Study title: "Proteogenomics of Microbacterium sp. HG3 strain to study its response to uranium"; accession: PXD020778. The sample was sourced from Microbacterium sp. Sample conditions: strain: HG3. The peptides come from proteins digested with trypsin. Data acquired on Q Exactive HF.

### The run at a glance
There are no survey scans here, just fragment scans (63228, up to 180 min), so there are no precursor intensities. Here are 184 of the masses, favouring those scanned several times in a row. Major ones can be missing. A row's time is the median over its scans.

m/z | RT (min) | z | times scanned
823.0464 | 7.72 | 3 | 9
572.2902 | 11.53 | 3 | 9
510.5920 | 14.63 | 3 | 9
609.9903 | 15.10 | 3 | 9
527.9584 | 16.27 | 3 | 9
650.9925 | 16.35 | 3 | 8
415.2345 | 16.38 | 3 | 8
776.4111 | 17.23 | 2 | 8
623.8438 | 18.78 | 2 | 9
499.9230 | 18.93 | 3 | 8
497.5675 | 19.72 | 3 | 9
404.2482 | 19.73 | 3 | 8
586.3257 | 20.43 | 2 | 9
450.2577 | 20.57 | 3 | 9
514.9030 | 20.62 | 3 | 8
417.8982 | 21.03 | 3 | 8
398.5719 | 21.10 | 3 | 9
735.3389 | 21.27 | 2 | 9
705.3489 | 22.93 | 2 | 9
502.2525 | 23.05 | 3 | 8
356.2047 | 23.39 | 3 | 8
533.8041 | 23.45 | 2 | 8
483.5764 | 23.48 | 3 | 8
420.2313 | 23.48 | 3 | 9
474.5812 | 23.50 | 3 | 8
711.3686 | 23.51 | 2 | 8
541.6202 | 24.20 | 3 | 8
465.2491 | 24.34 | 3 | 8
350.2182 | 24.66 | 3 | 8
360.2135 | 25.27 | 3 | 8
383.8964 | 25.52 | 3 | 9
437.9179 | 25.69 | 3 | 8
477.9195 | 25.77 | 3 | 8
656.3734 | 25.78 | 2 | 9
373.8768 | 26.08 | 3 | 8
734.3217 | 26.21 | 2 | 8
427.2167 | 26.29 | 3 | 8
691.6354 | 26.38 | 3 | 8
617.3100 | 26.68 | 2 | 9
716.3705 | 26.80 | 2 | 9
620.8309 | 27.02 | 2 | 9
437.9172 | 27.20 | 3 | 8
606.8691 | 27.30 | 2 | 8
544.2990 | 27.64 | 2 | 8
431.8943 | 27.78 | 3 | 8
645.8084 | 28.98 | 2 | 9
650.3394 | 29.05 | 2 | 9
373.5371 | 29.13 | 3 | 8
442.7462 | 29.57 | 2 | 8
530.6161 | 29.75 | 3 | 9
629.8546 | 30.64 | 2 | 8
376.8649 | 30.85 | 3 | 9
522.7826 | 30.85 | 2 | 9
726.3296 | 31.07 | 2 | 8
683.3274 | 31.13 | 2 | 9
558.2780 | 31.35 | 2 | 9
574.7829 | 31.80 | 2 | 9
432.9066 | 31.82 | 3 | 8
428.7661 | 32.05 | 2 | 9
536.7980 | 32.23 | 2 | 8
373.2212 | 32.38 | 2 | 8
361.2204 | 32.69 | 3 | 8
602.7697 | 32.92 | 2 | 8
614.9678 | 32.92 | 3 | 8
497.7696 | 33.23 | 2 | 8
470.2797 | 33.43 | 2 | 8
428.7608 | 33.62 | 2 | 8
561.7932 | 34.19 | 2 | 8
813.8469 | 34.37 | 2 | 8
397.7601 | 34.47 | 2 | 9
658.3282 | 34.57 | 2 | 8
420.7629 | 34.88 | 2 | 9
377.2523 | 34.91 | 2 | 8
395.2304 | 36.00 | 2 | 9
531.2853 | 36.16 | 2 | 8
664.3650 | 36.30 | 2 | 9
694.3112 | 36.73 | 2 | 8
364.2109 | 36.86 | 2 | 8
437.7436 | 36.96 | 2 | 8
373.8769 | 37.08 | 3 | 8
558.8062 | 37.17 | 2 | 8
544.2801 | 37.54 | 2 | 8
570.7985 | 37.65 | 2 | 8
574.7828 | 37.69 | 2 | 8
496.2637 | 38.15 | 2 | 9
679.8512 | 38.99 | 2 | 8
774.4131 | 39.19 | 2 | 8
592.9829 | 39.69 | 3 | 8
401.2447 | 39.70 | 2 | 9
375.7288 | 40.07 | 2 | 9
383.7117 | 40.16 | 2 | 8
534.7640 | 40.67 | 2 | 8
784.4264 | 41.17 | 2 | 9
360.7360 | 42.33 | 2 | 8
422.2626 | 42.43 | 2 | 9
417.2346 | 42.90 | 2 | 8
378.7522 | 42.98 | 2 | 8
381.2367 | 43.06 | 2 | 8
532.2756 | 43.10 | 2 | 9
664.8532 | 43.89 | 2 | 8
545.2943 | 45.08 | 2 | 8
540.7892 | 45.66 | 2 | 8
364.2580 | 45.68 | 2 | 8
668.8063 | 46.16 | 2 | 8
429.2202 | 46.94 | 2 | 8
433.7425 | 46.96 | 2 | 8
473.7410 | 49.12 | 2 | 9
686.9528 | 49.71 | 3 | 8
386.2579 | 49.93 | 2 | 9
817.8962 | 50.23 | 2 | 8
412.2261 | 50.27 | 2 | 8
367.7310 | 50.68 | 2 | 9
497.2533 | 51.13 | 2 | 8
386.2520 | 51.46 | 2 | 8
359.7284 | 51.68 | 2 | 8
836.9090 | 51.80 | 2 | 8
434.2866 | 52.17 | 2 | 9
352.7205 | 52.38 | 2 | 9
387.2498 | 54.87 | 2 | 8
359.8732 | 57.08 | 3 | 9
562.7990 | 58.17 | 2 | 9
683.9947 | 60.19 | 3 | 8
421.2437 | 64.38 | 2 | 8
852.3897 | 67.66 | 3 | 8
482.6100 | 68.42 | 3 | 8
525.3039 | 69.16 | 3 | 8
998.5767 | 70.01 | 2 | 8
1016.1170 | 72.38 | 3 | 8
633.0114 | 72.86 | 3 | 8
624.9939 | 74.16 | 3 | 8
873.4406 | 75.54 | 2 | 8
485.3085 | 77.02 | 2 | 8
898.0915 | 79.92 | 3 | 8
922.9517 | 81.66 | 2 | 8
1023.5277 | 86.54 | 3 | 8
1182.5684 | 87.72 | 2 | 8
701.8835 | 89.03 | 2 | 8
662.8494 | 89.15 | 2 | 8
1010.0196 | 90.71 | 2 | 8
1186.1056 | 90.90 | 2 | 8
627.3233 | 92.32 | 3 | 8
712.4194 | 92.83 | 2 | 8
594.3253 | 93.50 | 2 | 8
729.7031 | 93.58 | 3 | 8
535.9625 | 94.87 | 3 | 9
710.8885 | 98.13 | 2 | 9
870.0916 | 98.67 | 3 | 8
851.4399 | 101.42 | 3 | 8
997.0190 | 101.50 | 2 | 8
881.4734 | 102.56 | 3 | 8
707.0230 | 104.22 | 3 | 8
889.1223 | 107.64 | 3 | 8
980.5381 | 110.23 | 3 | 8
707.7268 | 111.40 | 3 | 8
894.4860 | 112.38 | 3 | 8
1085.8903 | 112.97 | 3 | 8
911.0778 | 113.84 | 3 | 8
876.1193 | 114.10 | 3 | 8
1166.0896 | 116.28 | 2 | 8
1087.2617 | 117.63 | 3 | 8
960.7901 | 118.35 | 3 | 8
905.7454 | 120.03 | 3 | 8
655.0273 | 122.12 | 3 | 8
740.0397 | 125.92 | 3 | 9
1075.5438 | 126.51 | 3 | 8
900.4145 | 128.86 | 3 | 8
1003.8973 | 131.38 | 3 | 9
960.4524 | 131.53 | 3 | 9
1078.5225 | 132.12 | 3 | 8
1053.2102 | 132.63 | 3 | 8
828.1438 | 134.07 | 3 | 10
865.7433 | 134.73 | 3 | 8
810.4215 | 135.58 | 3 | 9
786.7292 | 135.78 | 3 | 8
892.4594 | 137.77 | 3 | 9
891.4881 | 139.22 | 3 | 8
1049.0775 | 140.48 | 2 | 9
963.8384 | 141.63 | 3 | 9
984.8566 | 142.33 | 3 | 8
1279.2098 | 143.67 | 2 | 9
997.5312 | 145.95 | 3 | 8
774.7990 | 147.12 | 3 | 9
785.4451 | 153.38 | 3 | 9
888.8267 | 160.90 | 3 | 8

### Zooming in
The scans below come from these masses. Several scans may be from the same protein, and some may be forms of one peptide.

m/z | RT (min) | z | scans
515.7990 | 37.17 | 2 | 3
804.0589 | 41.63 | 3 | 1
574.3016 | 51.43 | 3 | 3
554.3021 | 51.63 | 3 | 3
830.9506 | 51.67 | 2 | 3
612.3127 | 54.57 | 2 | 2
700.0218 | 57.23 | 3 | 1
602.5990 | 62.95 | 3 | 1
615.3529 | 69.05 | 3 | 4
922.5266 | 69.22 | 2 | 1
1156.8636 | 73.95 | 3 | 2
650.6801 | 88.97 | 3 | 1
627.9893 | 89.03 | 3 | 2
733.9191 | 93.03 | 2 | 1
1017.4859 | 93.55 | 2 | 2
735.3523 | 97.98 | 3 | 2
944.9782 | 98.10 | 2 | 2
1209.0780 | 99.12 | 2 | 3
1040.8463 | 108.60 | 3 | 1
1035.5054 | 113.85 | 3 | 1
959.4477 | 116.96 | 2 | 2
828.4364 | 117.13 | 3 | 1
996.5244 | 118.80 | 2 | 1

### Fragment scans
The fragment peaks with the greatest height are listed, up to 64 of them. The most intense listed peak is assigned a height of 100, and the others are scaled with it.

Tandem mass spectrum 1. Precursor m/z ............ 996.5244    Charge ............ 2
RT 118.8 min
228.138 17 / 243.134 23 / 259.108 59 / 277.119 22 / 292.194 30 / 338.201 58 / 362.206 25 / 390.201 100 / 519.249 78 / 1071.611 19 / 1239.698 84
Top candidate: (+42.01)-SFLEYAPAPESTAVLNLK
Confidence: very likely
Other contenders: nothing close
Peak assignments: 1071.611 (y10) | 1239.698 (y12 +PA) | 277.119 (b2 +(+42.01)-SF) | 390.201 (b3 +L) | 519.249 (b4 +E) | 259.108 (b2-18) | 362.206 (a3) | 243.134 (internal LE)

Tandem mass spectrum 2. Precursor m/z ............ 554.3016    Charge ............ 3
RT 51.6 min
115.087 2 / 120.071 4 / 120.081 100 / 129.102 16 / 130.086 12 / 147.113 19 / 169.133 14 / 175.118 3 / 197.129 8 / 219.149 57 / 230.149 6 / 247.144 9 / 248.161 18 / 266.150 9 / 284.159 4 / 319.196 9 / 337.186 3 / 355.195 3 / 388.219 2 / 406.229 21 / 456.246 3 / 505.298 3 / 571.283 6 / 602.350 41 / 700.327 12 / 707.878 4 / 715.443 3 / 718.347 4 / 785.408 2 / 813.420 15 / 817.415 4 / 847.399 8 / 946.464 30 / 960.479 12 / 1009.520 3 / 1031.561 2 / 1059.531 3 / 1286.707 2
Top candidate: VFGERIDEIPVSATK
Confidence: near certain
Other contenders: nothing close
Peak assignments: 147.113 (y1 +K) | 248.161 (y2 +T) | 319.196 (y3 +A) | 406.229 (y4 +S) | 505.298 (y5 +V) | 602.350 (y6 +P) | 715.443 (y7 +I) | 707.878 (y13^2+) | 247.144 (b2 +VF) | 817.415 (b7) | 946.464 (b8 +E) | 1059.531 (b9 +I) | 129.102 (y1-18) | 130.086 (y1-17) | 230.149 (y2-18) | 388.219 (y4-18) | 219.149 (a2) | 169.133 (internal PV-28) | 197.129 (internal PV) | 266.150 (internal PVS-18) | 284.159 (internal PVS) | 355.195 (internal PVSA) | 456.246 (internal PVSAT) | 120.081 (Imm-F)

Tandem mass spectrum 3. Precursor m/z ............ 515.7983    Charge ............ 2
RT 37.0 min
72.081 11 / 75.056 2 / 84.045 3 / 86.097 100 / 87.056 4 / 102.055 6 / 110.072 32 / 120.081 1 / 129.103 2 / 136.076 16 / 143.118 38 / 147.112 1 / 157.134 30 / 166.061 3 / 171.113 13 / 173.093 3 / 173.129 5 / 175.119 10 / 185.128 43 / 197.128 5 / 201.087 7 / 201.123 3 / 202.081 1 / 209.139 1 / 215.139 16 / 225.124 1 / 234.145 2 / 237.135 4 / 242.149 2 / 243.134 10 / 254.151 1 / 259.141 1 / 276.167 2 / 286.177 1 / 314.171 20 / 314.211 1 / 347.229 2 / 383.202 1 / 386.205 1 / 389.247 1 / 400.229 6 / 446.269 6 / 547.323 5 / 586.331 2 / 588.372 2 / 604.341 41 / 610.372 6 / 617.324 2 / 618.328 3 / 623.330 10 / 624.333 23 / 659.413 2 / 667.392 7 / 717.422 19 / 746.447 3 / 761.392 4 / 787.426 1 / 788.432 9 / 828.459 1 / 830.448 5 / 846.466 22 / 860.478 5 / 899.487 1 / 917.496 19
Top candidate: IAEIGTGLTR
Confidence: near certain
Other contenders: nothing close
Source protein: Dihydroorotase (pyrC, A0AAD3X5H9, Microbacterium maritypicum)
Peak assignments: 175.119 (y1 +R) | 276.167 (y2 +T) | 389.247 (y3 +L) | 446.269 (y4 +G) | 547.323 (y5 +T) | 604.341 (y6 +G) | 717.422 (y7 +I) | 846.466 (y8 +E) | 917.496 (y9 +A) | 185.128 (b2 +IA) | 314.171 (b3 +E) | 259.141 (y2-17) | 586.331 (y6-18) | 828.459 (y8-18) | 899.487 (y9-18) | 624.333 (b7-18) | 157.134 (a2) | 286.177 (a3) | 173.093 (internal AE-28) | 197.128 (internal LT-18) | 201.087 (internal AE) | 215.139 (internal LT) | 225.124 (internal EI-18) | 243.134 (internal EI) | 84.045 (Imm-E-18) | 86.097 (Imm-L/I) | 102.055 (Imm-E)
Likely co-fragmented peptide: GINSALQLSK/2 at m/z 515.80, with 147.112 (y1) | 171.113 (b2) | 234.145 (y2) | 347.229 (y3) | 588.372 (y5) | 659.413 (y6) | 860.478 (y8)

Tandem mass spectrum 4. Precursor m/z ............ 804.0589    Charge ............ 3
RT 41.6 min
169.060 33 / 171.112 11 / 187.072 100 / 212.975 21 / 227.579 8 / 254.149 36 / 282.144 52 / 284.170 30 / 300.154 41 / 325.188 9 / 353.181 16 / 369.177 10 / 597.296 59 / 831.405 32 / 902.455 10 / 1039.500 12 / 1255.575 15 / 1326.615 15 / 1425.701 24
Top candidate: EGLADGTIDIVATDHAPHPSEHK
Confidence: very likely
Other contenders: nothing close
Source protein: Dihydroorotase (pyrC, A0AAD3X5H9, Microbacterium maritypicum)
Peak assignments: 284.170 (y2 +HK) | 597.296 (y5 +PSE) | 831.405 (y7 +PH) | 902.455 (y8 +A) | 1039.500 (y9 +H) | 1255.575 (y11 +TD) | 1326.615 (y12 +A) | 187.072 (b2 +EG) | 300.154 (b3 +L) | 169.060 (b2-18) | 282.144 (b3-18) | 353.181 (b4-18) | 171.112 (internal GL)

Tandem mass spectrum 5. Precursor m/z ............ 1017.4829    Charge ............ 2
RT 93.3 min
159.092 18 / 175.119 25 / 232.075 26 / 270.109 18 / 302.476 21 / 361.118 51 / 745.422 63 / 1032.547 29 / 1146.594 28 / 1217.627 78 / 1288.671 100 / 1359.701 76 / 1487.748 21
Top candidate: AC(+57.02)EWQAAANGMVGLESALR
Confidence: near certain
Other contenders: nothing close
Source protein: Dihydroorotase (pyrC, A0AAD3X5H9, Microbacterium maritypicum)
Peak assignments: 175.119 (y1 +R) | 745.422 (y7) | 1032.547 (y10 +GMV) | 1146.594 (y11 +N) | 1217.627 (y12 +A) | 1288.671 (y13 +A) | 1359.701 (y14 +A) | 1487.748 (y15 +Q) | 232.075 (b2 +AC(+57.02)) | 361.118 (b3 +E) | 159.092 (Imm-W)

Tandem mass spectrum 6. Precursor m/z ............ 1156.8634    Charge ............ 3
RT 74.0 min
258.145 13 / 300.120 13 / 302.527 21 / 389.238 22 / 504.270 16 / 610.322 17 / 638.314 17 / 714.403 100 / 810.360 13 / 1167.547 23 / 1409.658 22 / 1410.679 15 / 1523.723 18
Top candidate: APSDGPIGDSSLSVDDGTGSMLNQNDSHPLDLEK
Confidence: toss-up
Other contenders: nothing close
Source protein: Iron-sulfur cluster-binding protein, RIESKE family (F6W70_08500, A0A4Y4B5T9, Microbacterium maritypicum), if the peptide is right
Peak assignments: 389.238 (y3 +LEK) | 504.270 (y4 +D) | 714.403 (y6 +PL) | 1167.547 (y10) | 1409.658 (y12 +NQ) | 638.314 (b7) | 810.360 (b9 +GD) | 258.145 (y2-18) | 300.120 (internal PSD)

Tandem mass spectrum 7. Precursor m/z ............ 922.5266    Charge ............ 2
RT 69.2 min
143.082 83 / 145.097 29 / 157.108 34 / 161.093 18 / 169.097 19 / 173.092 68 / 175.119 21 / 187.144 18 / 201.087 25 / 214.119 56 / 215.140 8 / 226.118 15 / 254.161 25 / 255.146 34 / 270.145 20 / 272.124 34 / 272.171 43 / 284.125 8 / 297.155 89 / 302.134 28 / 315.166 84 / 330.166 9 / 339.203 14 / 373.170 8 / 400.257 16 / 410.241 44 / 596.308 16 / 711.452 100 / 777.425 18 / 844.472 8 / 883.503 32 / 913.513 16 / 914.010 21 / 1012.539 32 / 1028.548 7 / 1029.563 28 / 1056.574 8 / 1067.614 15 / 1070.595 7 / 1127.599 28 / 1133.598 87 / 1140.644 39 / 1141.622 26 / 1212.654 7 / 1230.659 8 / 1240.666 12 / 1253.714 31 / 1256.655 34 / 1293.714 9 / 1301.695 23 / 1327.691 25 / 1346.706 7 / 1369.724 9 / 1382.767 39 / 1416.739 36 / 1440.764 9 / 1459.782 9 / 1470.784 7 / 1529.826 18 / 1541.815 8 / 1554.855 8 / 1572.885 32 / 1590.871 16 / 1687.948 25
Top candidate: RPPLSPEQIDNVLIPR
Confidence: near certain
Other contenders: nothing close
Source protein: ABC transporter permease (NMQ05_07835, A0ACD4BAQ7, Microbacterium maritypicum)
Peak assignments: 175.119 (y1 +R) | 272.171 (y2 +P) | 711.452 (y6) | 1067.614 (y9 +QID) | 1293.714 (y11 +PE) | 1590.871 (y14 +PLS) | 1687.948 (y15 +P) | 844.472 (y15^2+) | 254.161 (b2 +RP) | 777.425 (b7) | 1133.598 (b10 +QID) | 1346.706 (b12 +NV) | 1459.782 (b13 +L) | 1572.885 (b14 +I) | 157.108 (y1-18) | 255.146 (y2-17) | 1554.855 (b14-18) | 913.513 (precursor-18^2+) | 914.010 (precursor-17^2+)
Likely co-fragmented peptide: AAATIDALREKLETAEAA/2 at m/z 922.49, with 143.082 (b2) | 161.093 (y2) | 214.119 (b3) | 315.166 (b4) | 883.503 (b9) | 1012.539 (b10) | 1253.714 (b12) | 1382.767 (b13) | 1416.739 (y13)

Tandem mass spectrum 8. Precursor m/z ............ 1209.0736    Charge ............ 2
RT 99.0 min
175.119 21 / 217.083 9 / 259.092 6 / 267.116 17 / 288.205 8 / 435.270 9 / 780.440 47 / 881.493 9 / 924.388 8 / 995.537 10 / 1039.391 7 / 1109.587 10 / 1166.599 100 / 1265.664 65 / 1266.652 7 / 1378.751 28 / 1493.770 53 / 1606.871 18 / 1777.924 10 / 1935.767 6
Top candidate: MYSEEGNLDIVGNNTPTFFLR
Confidence: near certain
Other contenders: nothing close
Peak assignments: 175.119 (y1 +R) | 288.205 (y2 +L) | 435.270 (y3 +F) | 780.440 (y6 +PTF) | 881.493 (y7 +T) | 995.537 (y8 +N) | 1109.587 (y9 +N) | 1166.599 (y10 +G) | 1265.664 (y11 +V) | 1378.751 (y12 +I) | 1493.770 (y13 +D) | 1606.871 (y14 +L) | 1777.924 (y16 +GN) | 924.388 (b8) | 1039.391 (b9 +D) | 267.116 (a2) | 217.083 (internal SE) | 259.092 (internal EE)

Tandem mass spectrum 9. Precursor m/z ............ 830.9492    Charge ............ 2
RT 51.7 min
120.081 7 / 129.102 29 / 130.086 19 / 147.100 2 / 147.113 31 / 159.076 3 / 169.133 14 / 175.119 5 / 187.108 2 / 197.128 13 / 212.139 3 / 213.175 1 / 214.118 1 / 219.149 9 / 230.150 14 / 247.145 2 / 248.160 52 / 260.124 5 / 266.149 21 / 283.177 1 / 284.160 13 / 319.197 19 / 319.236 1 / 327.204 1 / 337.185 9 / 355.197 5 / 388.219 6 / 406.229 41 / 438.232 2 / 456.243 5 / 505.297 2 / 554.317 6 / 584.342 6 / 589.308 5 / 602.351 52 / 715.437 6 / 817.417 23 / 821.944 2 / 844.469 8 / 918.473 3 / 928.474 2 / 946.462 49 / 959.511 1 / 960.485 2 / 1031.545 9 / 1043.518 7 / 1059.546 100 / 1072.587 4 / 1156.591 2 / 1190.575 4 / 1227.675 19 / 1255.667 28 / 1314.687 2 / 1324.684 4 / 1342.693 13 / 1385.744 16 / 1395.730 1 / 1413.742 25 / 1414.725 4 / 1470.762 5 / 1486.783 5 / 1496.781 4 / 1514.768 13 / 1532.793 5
Same neutral mass as scan 2, at another charge and at about the same time. Recurring here: scan 2's b9, y1, y2, y3, y4, y5, y6 and y7.
Top candidate: VFGERIDEIPVSATK
Confidence: near certain
Other contenders: nothing close
Peak assignments: 147.113 (y1 +K) | 248.160 (y2 +T) | 319.197 (y3 +A) | 406.229 (y4 +S) | 505.297 (y5 +V) | 602.351 (y6 +P) | 715.437 (y7 +I) | 844.469 (y8 +E) | 959.511 (y9 +D) | 1072.587 (y10 +I) | 247.145 (b2 +VF) | 589.308 (b5 +GER) | 817.417 (b7 +ID) | 946.462 (b8 +E) | 1059.546 (b9 +I) | 1156.591 (b10 +P) | 1255.667 (b11 +V) | 1342.693 (b12 +S) | 1413.742 (b13 +A) | 129.102 (y1-18) | 130.086 (y1-17) | 230.150 (y2-18) | 388.219 (y4-18) | 584.342 (y6-18) | 1324.684 (b12-18) | 1395.730 (b13-18) | 1496.781 (b14-18) | 219.149 (a2) | 918.473 (a8) | 1031.545 (a9) | 1227.675 (a11) | 1385.744 (a13) | 821.944 (precursor-18^2+) | 159.076 (internal SA) | 169.133 (internal PV-28) | 187.108 (internal VS) | 197.128 (internal PV) | 260.124 (internal SAT) | 266.149 (internal PVS-18) | 284.160 (internal PVS) | 355.197 (internal PVSA) | 456.243 (internal PVSAT) | 120.081 (Imm-F)

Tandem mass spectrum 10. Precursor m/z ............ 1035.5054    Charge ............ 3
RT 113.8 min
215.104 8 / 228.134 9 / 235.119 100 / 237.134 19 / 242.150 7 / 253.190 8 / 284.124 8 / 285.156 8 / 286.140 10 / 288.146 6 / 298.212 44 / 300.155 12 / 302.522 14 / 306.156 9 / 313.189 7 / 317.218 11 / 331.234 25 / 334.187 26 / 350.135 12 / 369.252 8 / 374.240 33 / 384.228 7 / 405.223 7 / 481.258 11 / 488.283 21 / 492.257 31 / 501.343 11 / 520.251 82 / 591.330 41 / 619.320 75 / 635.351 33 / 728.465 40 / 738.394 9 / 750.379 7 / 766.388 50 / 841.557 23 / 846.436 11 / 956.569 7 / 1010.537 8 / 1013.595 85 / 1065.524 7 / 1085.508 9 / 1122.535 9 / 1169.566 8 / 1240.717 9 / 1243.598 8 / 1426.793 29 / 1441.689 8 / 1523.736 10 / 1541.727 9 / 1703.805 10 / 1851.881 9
Top candidate: VDAPHVFPMAGPPMFLRDDLFDFNGLGK picked at isotope +1
Confidence: very likely
Other contenders: nothing close
Source protein: Iron-sulfur cluster-binding protein, RIESKE family (F6W70_08500, A0A4Y4B5T9, Microbacterium maritypicum)
Peak assignments: 317.218 (y3 +LGK) | 374.240 (y4 +G) | 488.283 (y5 +N) | 635.351 (y6 +F) | 750.379 (y7 +D) | 1010.537 (y9 +LF) | 1169.566 (y21^2+) | 215.104 (b2 +VD) | 286.140 (b3 +A) | 520.251 (b5 +PH) | 619.320 (b6 +V) | 766.388 (b7 +F) | 1065.524 (b10 +PMA) | 1122.535 (b11 +G) | 1441.689 (b26-18^2+) | 492.257 (a5) | 738.394 (a7) | 228.134 (internal GLG) | 284.124 (internal DAP) | 285.156 (internal NGL) | 306.156 (internal APH) | 334.187 (internal PHV) | 405.223 (internal APHV) | 481.258 (internal PHVF)

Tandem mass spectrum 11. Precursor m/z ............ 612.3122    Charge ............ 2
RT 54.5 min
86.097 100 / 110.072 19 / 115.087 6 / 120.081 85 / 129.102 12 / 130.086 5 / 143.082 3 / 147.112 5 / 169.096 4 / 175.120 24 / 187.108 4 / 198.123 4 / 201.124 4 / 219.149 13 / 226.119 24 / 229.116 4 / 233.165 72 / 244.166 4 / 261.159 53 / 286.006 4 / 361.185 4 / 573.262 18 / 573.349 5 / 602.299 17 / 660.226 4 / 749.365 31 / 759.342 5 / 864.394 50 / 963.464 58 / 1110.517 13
Top candidate: IFVDFNQANR
Confidence: near certain
Other contenders: nothing close
Source protein: ATP-dependent DNA ligase (F6W70_14345, A0A4Y4B796, Microbacterium maritypicum)
Peak assignments: 175.120 (y1 +R) | 602.299 (y5) | 749.365 (y6 +F) | 864.394 (y7 +D) | 963.464 (y8 +V) | 261.159 (b2 +IF) | 233.165 (a2) | 86.097 (Imm-L/I) | 120.081 (Imm-F)

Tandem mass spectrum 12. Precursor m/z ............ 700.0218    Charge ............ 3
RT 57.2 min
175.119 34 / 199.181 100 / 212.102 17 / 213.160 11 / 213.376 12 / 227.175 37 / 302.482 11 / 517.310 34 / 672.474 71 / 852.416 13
Top candidate: IIASAVDDFGEKGYDGATIR
Confidence: toss-up
Other contenders: nothing close
Peak assignments: 175.119 (y1 +R) | 517.310 (y5) | 852.416 (y8 +GYD) | 227.175 (b2 +II) | 199.181 (a2)

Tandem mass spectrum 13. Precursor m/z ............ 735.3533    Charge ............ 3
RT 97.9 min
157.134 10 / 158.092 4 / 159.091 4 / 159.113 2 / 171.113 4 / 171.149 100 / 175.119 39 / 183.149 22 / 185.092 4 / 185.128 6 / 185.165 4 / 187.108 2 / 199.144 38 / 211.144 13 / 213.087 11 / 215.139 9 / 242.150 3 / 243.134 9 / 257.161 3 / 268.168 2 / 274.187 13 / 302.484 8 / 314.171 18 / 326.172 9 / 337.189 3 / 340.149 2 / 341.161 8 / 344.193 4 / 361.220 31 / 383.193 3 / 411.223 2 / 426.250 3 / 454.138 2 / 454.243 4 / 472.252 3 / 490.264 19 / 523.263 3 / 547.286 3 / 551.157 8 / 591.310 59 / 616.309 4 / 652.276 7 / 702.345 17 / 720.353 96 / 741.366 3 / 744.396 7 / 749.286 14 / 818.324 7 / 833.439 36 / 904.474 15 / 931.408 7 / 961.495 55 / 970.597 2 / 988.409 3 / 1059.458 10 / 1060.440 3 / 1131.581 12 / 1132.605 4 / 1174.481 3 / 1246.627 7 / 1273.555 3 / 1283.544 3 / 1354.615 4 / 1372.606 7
Top candidate: unknown

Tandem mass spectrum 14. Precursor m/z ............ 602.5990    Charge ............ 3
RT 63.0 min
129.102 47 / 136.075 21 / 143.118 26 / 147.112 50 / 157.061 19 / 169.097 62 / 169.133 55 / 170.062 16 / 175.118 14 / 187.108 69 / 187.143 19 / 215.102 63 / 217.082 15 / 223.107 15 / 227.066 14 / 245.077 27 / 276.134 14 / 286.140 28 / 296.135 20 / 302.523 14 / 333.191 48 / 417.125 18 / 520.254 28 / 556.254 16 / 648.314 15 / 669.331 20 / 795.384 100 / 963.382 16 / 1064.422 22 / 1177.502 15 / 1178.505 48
Top candidate: VDEDGILTC(+57.02)SMHDWK
Confidence: very likely
Other contenders: nothing close
Source protein: Iron-sulfur cluster-binding protein, RIESKE family (F6W70_08500, A0A4Y4B5T9, Microbacterium maritypicum)
Peak assignments: 147.112 (y1 +K) | 333.191 (y2 +W) | 963.382 (y7) | 1064.422 (y8 +T) | 1177.502 (y9 +L) | 215.102 (b2 +VD) | 129.102 (y1-18) | 187.108 (a2) | 286.140 (internal DGI) | 417.125 (internal DEDG)
Likely co-fragmented peptide: TGHM(+15.99)ILQTLFQNC(+57.02)VK/3 at m/z 602.64, with 296.135 (b3) | 520.254 (y4) | 556.254 (b5) | 648.314 (y5) | 795.384 (y6)

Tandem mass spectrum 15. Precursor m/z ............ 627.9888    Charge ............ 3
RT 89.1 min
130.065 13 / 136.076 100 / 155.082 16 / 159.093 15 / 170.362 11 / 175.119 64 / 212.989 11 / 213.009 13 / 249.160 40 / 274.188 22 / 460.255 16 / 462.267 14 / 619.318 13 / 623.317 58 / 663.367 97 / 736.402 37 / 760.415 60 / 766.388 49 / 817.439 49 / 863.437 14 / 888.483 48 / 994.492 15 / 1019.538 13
Top candidate: VDAPHVFPMAGPPMFLR
Confidence: near certain
Other contenders: nothing close
Source protein: Iron-sulfur cluster-binding protein, RIESKE family (F6W70_08500, A0A4Y4B5T9, Microbacterium maritypicum)
Peak assignments: 175.119 (y1 +R) | 663.367 (y5) | 760.415 (y6 +P) | 817.439 (y7 +G) | 888.483 (y8 +A) | 619.318 (b6) | 766.388 (b7 +F) | 863.437 (b8 +P) | 994.492 (b9 +M) | 155.082 (internal GP)

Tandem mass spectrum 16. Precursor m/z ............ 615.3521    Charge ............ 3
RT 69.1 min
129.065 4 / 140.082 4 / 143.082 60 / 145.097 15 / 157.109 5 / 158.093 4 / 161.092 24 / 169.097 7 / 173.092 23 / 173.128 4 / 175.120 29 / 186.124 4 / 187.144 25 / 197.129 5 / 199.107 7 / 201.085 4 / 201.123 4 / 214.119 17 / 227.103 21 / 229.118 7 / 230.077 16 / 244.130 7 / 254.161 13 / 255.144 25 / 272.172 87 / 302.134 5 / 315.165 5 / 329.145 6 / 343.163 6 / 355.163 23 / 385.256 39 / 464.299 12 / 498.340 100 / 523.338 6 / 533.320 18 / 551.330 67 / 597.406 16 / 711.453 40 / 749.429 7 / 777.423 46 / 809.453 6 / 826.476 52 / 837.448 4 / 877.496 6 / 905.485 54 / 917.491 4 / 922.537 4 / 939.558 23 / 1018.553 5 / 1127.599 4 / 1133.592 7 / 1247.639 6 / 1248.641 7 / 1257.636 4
Same neutral mass as scan 7, in a different charge state and at about the same time. Recurring here: scan 7's b2, b7, b10, y1, y2 and y6.
Top candidate: RPPLSPEQIDNVLIPR
Confidence: near certain
Other contenders: nothing close
Source protein: ABC transporter permease (NMQ05_07835, A0ACD4BAQ7, Microbacterium maritypicum)
Peak assignments: 175.120 (y1 +R) | 272.172 (y2 +P) | 385.256 (y3 +I) | 498.340 (y4 +L) | 597.406 (y5 +V) | 711.453 (y6 +N) | 826.476 (y7 +D) | 939.558 (y8 +I) | 254.161 (b2 +RP) | 464.299 (b4 +PL) | 551.330 (b5 +S) | 777.423 (b7 +PE) | 905.485 (b8 +Q) | 1133.592 (b10 +ID) | 1247.639 (b11 +N) | 157.109 (y1-18) | 158.093 (y1-17) | 255.144 (y2-17) | 809.453 (y7-17) | 922.537 (y8-17) | 533.320 (b5-18) | 523.338 (a5) | 749.429 (a7) | 173.128 (internal LS-28) | 186.124 (internal NV-28) | 199.107 (internal PE-28) | 201.123 (internal LS) | 214.119 (internal NV) | 227.103 (internal PE) | 229.118 (internal ID) | 230.077 (internal DN) | 329.145 (internal DNV) | 343.163 (internal IDN) | 355.163 (internal PEQ) | 1248.641 (b11 iso1)

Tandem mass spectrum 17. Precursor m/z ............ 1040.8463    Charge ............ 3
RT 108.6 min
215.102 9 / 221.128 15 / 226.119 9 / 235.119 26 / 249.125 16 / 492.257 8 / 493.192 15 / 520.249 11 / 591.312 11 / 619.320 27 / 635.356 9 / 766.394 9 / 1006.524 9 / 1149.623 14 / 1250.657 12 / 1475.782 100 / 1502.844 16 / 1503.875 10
Top candidate: VDAPHVFPM(+15.99)AGPPMFLRDDLFDFNGLGK picked at isotope +1
Confidence: long shot
Other contenders: VDAPHVFPMAGPPM(+15.99)FLRDDLFDFNGLGK picked at isotope +1, long shot
Source protein: Iron-sulfur cluster-binding protein, RIESKE family (F6W70_08500, A0A4Y4B5T9, Microbacterium maritypicum), if the peptide is right
Peak assignments, taking the likeliest candidate: 635.356 (y6) | 215.102 (b2 +VD) | 520.249 (b5 +APH) | 619.320 (b6 +V) | 766.394 (b7 +F) | 492.257 (a5)

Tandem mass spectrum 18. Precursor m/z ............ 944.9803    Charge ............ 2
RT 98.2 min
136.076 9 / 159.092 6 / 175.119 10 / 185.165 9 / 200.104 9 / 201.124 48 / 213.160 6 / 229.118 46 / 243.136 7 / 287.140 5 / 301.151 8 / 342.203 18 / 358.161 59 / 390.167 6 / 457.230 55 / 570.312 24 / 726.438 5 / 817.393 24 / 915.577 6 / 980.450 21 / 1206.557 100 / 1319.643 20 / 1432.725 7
Top candidate: DIEVLLPEYPTDDLEK
Confidence: very likely
Other contenders: nothing close
Source protein: Iron-sulfur cluster-binding protein, RIESKE family (F6W70_08500, A0A4Y4B5T9, Microbacterium maritypicum)
Peak assignments: 817.393 (y7) | 980.450 (y8 +Y) | 1206.557 (y10 +PE) | 1319.643 (y11 +L) | 1432.725 (y12 +L) | 229.118 (b2 +DI) | 358.161 (b3 +E) | 457.230 (b4 +V) | 570.312 (b5 +L) | 201.124 (a2) | 185.165 (internal VL-28) | 213.160 (internal VL) | 243.136 (internal IE) | 342.203 (internal IEV) | 390.167 (internal PEY) | 136.076 (Imm-Y)

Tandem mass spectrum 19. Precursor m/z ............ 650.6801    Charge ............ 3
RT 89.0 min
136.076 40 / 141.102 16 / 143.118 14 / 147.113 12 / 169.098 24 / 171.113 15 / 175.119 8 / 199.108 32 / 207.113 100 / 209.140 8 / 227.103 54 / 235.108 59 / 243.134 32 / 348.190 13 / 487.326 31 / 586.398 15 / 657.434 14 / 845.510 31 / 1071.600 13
Compared with scan 1, the neutral mass is about 42.02 Da lighter. The peaks in common include scan 1's y10. Moved by the same mass: that scan's b2 to 235.108, b3 to 348.190.
Top candidate: SFLEYAPAPESTAVLNLK
Confidence: very likely
Other contenders: nothing close
Peak assignments: 147.113 (y1 +K) | 487.326 (y4 +LNL) | 586.398 (y5 +V) | 657.434 (y6 +A) | 845.510 (y8 +ST) | 1071.600 (y10 +PE) | 235.108 (b2 +SF) | 348.190 (b3 +L) | 207.113 (a2) | 141.102 (internal AP-28) | 143.118 (internal AV-28) | 169.098 (internal AP) | 171.113 (internal AV) | 199.108 (internal PE-28) | 227.103 (internal PE) | 243.134 (internal LE) | 136.076 (Imm-Y)

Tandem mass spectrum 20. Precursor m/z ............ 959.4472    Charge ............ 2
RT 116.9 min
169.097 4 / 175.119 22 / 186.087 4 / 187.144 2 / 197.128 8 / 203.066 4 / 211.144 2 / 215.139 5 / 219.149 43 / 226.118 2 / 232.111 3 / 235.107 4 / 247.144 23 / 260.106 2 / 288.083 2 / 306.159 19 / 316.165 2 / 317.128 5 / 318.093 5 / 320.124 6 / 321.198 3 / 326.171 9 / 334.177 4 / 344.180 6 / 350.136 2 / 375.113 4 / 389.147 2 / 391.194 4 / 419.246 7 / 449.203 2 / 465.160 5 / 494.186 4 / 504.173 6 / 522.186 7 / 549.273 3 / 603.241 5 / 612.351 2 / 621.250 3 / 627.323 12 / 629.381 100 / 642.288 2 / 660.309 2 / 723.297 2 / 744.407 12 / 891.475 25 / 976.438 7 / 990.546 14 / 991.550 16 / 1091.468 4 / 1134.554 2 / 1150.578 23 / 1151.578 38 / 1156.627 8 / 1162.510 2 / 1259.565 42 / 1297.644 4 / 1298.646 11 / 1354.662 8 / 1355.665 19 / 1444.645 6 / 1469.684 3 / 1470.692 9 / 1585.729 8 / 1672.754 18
Top candidate: VFSDDGFC(+57.02)VFDPLIMR
Confidence: near certain
Other contenders: nothing close
Source protein: Dihydroorotase (pyrC, A0AAD3X5H9, Microbacterium maritypicum)
Peak assignments: 175.119 (y1 +R) | 306.159 (y2 +M) | 419.246 (y3 +I) | 629.381 (y5 +PL) | 744.407 (y6 +D) | 891.475 (y7 +F) | 990.546 (y8 +V) | 1150.578 (y9 +C(+57.02)) | 1297.644 (y10 +F) | 1354.662 (y11 +G) | 1469.684 (y12 +D) | 247.144 (b2 +VF) | 334.177 (b3 +S) | 449.203 (b4 +D) | 621.250 (b6 +DG) | 612.351 (y5-17) | 316.165 (b3-18) | 603.241 (b6-18) | 219.149 (a2) | 203.066 (internal SD) | 211.144 (internal PL) | 232.111 (internal C(+57.02)V-28) | 235.107 (internal FS) | 260.106 (internal C(+57.02)V) | 288.083 (internal DDG) | 318.093 (internal SDD) | 320.124 (internal DGF) | 326.171 (internal DPL) | 350.136 (internal FSD) | 375.113 (internal SDDG) | 465.160 (internal FSDD) | 991.550 (y8 iso1)

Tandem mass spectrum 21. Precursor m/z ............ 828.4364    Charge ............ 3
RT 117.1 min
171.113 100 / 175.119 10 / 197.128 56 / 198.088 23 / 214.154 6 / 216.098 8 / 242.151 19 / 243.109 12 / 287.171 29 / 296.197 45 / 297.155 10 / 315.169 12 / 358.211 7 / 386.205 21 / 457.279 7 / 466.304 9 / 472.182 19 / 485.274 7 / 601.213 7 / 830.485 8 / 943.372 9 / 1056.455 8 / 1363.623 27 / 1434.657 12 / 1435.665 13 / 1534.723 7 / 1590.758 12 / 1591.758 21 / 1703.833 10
Top candidate: AVASGVPVVLGVAGHILDQVEGGDHS
Confidence: near certain
Other contenders: nothing close
Peak assignments: 243.109 (y2 +HS) | 472.182 (y5 +GGD) | 601.213 (y6 +E) | 943.372 (y9 +DQV) | 1056.455 (y10 +L) | 1363.623 (y13 +GHI) | 1434.657 (y14 +A) | 1590.758 (y16 +GV) | 1703.833 (y17 +L) | 171.113 (b2 +AV) | 242.151 (b3 +A) | 386.205 (b5 +SG) | 485.274 (b6 +V) | 214.154 (a3) | 358.211 (a5) | 457.279 (a6) | 197.128 (internal VP) | 198.088 (internal ASG-18) | 216.098 (internal ASG) | 296.197 (internal VPV) | 315.169 (internal VASG) | 466.304 (internal PVVLG) | 1435.665 (y14 iso1) | 1591.758 (y16 iso1)

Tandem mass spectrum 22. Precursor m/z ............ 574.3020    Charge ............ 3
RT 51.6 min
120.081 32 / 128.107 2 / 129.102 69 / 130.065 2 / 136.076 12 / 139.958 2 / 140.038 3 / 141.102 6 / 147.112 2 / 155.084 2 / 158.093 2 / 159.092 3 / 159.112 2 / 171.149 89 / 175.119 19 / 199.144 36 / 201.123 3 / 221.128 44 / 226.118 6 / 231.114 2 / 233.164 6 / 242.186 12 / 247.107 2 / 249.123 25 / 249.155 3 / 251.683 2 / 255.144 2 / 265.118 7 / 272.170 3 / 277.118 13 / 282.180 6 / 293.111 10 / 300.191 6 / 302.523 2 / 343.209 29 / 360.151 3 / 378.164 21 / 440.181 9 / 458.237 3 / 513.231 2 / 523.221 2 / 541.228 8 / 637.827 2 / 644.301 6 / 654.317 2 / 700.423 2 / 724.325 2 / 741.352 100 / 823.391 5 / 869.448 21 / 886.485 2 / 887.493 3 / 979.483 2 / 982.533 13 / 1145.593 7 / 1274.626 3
Top candidate: VVTFEYLKPGEDAPR
Confidence: near certain
Other contenders: nothing close
Peak assignments: 175.119 (y1 +R) | 272.170 (y2 +P) | 343.209 (y3 +A) | 458.237 (y4 +D) | 644.301 (y6 +GE) | 741.352 (y7 +P) | 869.448 (y8 +K) | 982.533 (y9 +L) | 1145.593 (y10 +Y) | 1274.626 (y11 +E) | 637.827 (y11^2+) | 199.144 (b2 +VV) | 300.191 (b3 +T) | 158.093 (y1-17) | 255.144 (y2-17) | 724.325 (y7-17) | 282.180 (b3-18) | 171.149 (a2) | 201.123 (internal VT) | 221.128 (internal TF-28) | 231.114 (internal TF-18) | 242.186 (internal LK) | 249.123 (internal TF) | 265.118 (internal EY-28) | 277.118 (internal FE) | 293.111 (internal EY) | 378.164 (internal TFE) | 440.181 (internal FEY) | 541.228 (internal TFEY) | 120.081 (Imm-F) | 136.076 (Imm-Y)

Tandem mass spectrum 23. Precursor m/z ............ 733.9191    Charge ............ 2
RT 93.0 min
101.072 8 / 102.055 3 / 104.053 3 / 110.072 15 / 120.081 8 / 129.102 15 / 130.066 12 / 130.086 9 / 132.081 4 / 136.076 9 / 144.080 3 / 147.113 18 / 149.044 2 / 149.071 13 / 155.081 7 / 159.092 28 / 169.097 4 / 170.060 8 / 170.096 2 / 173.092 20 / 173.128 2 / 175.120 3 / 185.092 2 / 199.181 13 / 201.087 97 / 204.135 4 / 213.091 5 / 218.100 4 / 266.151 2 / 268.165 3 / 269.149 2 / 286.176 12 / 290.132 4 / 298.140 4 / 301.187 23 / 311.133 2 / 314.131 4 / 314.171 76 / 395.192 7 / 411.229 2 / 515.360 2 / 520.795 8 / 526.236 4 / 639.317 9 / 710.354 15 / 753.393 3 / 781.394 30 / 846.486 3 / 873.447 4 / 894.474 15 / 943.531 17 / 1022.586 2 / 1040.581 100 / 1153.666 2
Top candidate: AEIIPPAEMLAAIK
Confidence: likely
Other contenders: AEIIPPAEMLAALK, long shot
Source protein: a variant or close relative of Iron-sulfur cluster-binding protein, RIESKE family (F6W70_08500, A0A4Y4B5T9, Microbacterium maritypicum)
Peak assignments, taking the likeliest candidate: 147.113 (y1 +K) | 515.360 (y5) | 943.531 (y9) | 1040.581 (y10 +P) | 520.795 (y10^2+) | 1153.666 (y11 +I) | 201.087 (b2 +AE) | 314.171 (b3 +I) | 129.102 (y1-18) | 130.086 (y1-17) | 173.092 (a2) | 286.176 (a3) | 169.097 (internal PA) | 266.151 (internal PPA) | 298.140 (internal PAE) | 395.192 (internal PPAE) | 526.236 (internal PPAEM) | 639.317 (internal PPAEML) | 102.055 (Imm-E) | 104.053 (Imm-M)

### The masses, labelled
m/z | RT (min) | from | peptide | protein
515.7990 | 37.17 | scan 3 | IAEIGTGLTR | pyrC
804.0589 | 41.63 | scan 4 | EGLADGTIDIVATDHAPHPSEHK | pyrC
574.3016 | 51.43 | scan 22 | VVTFEYLKPGEDAPR | -
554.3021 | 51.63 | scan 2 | VFGERIDEIPVSATK | -
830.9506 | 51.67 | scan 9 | VFGERIDEIPVSATK | -
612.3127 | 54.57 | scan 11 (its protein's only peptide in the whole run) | IFVDFNQANR | ATP-dependent DNA ligase (A0A4Y4B796) (rests on one peptide)
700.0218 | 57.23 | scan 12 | IIASAVDDFGEKGYDGATIR (uncertain) | -
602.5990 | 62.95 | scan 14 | VDEDGILTC(+57.02)SMHDWK | Iron-sulfur cluster-binding protein, RIESKE family (A0A4Y4B5T9)
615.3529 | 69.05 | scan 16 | RPPLSPEQIDNVLIPR | ABC transporter permease (A0ACD4BAQ7)
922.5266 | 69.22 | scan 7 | RPPLSPEQIDNVLIPR | ABC transporter permease (A0ACD4BAQ7)
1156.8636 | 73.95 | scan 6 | APSDGPIGDSSLSVDDGTGSMLNQNDSHPLDLEK (uncertain) | Iron-sulfur cluster-binding protein, RIESKE family (A0A4Y4B5T9), if the peptide is right
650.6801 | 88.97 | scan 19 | SFLEYAPAPESTAVLNLK | -
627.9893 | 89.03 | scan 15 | VDAPHVFPMAGPPMFLR | Iron-sulfur cluster-binding protein, RIESKE family (A0A4Y4B5T9)
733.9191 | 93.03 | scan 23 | AEIIPPAEMLAAIK (I or L uncertain) | a variant or close relative of Iron-sulfur cluster-binding protein, RIESKE family (A0A4Y4B5T9)
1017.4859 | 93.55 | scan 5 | AC(+57.02)EWQAAANGMVGLESALR | pyrC
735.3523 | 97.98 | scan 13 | unknown | -
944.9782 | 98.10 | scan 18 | DIEVLLPEYPTDDLEK | Iron-sulfur cluster-binding protein, RIESKE family (A0A4Y4B5T9)
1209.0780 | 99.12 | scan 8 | MYSEEGNLDIVGNNTPTFFLR | -
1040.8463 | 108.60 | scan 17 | VDAPHVFPM(+15.99)AGPPMFLRDDLFDFNGLGK picked at isotope +1 (only a guess) | Iron-sulfur cluster-binding protein, RIESKE family (A0A4Y4B5T9), if the peptide is right
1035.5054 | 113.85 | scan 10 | VDAPHVFPMAGPPMFLRDDLFDFNGLGK picked at isotope +1 | Iron-sulfur cluster-binding protein, RIESKE family (A0A4Y4B5T9)
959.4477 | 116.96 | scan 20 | VFSDDGFC(+57.02)VFDPLIMR | pyrC
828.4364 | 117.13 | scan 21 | AVASGVPVVLGVAGHILDQVEGGDHS | -
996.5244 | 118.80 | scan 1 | (+42.01)-SFLEYAPAPESTAVLNLK | -

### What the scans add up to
- Scans 3, 4, 5 and 20: 4 peptides of Dihydroorotase (pyrC, A0AAD3X5H9, Microbacterium maritypicum). These scans cover residues 27-36, 147-162 and 291-332 of its 434 residues.
- Scans 10, 14, 15, 18 and 23: 5 peptides of Iron-sulfur cluster-binding protein, RIESKE family (F6W70_08500, A0A4Y4B5T9, Microbacterium maritypicum) or of its close relatives. Scans 6 and 17 may belong here too.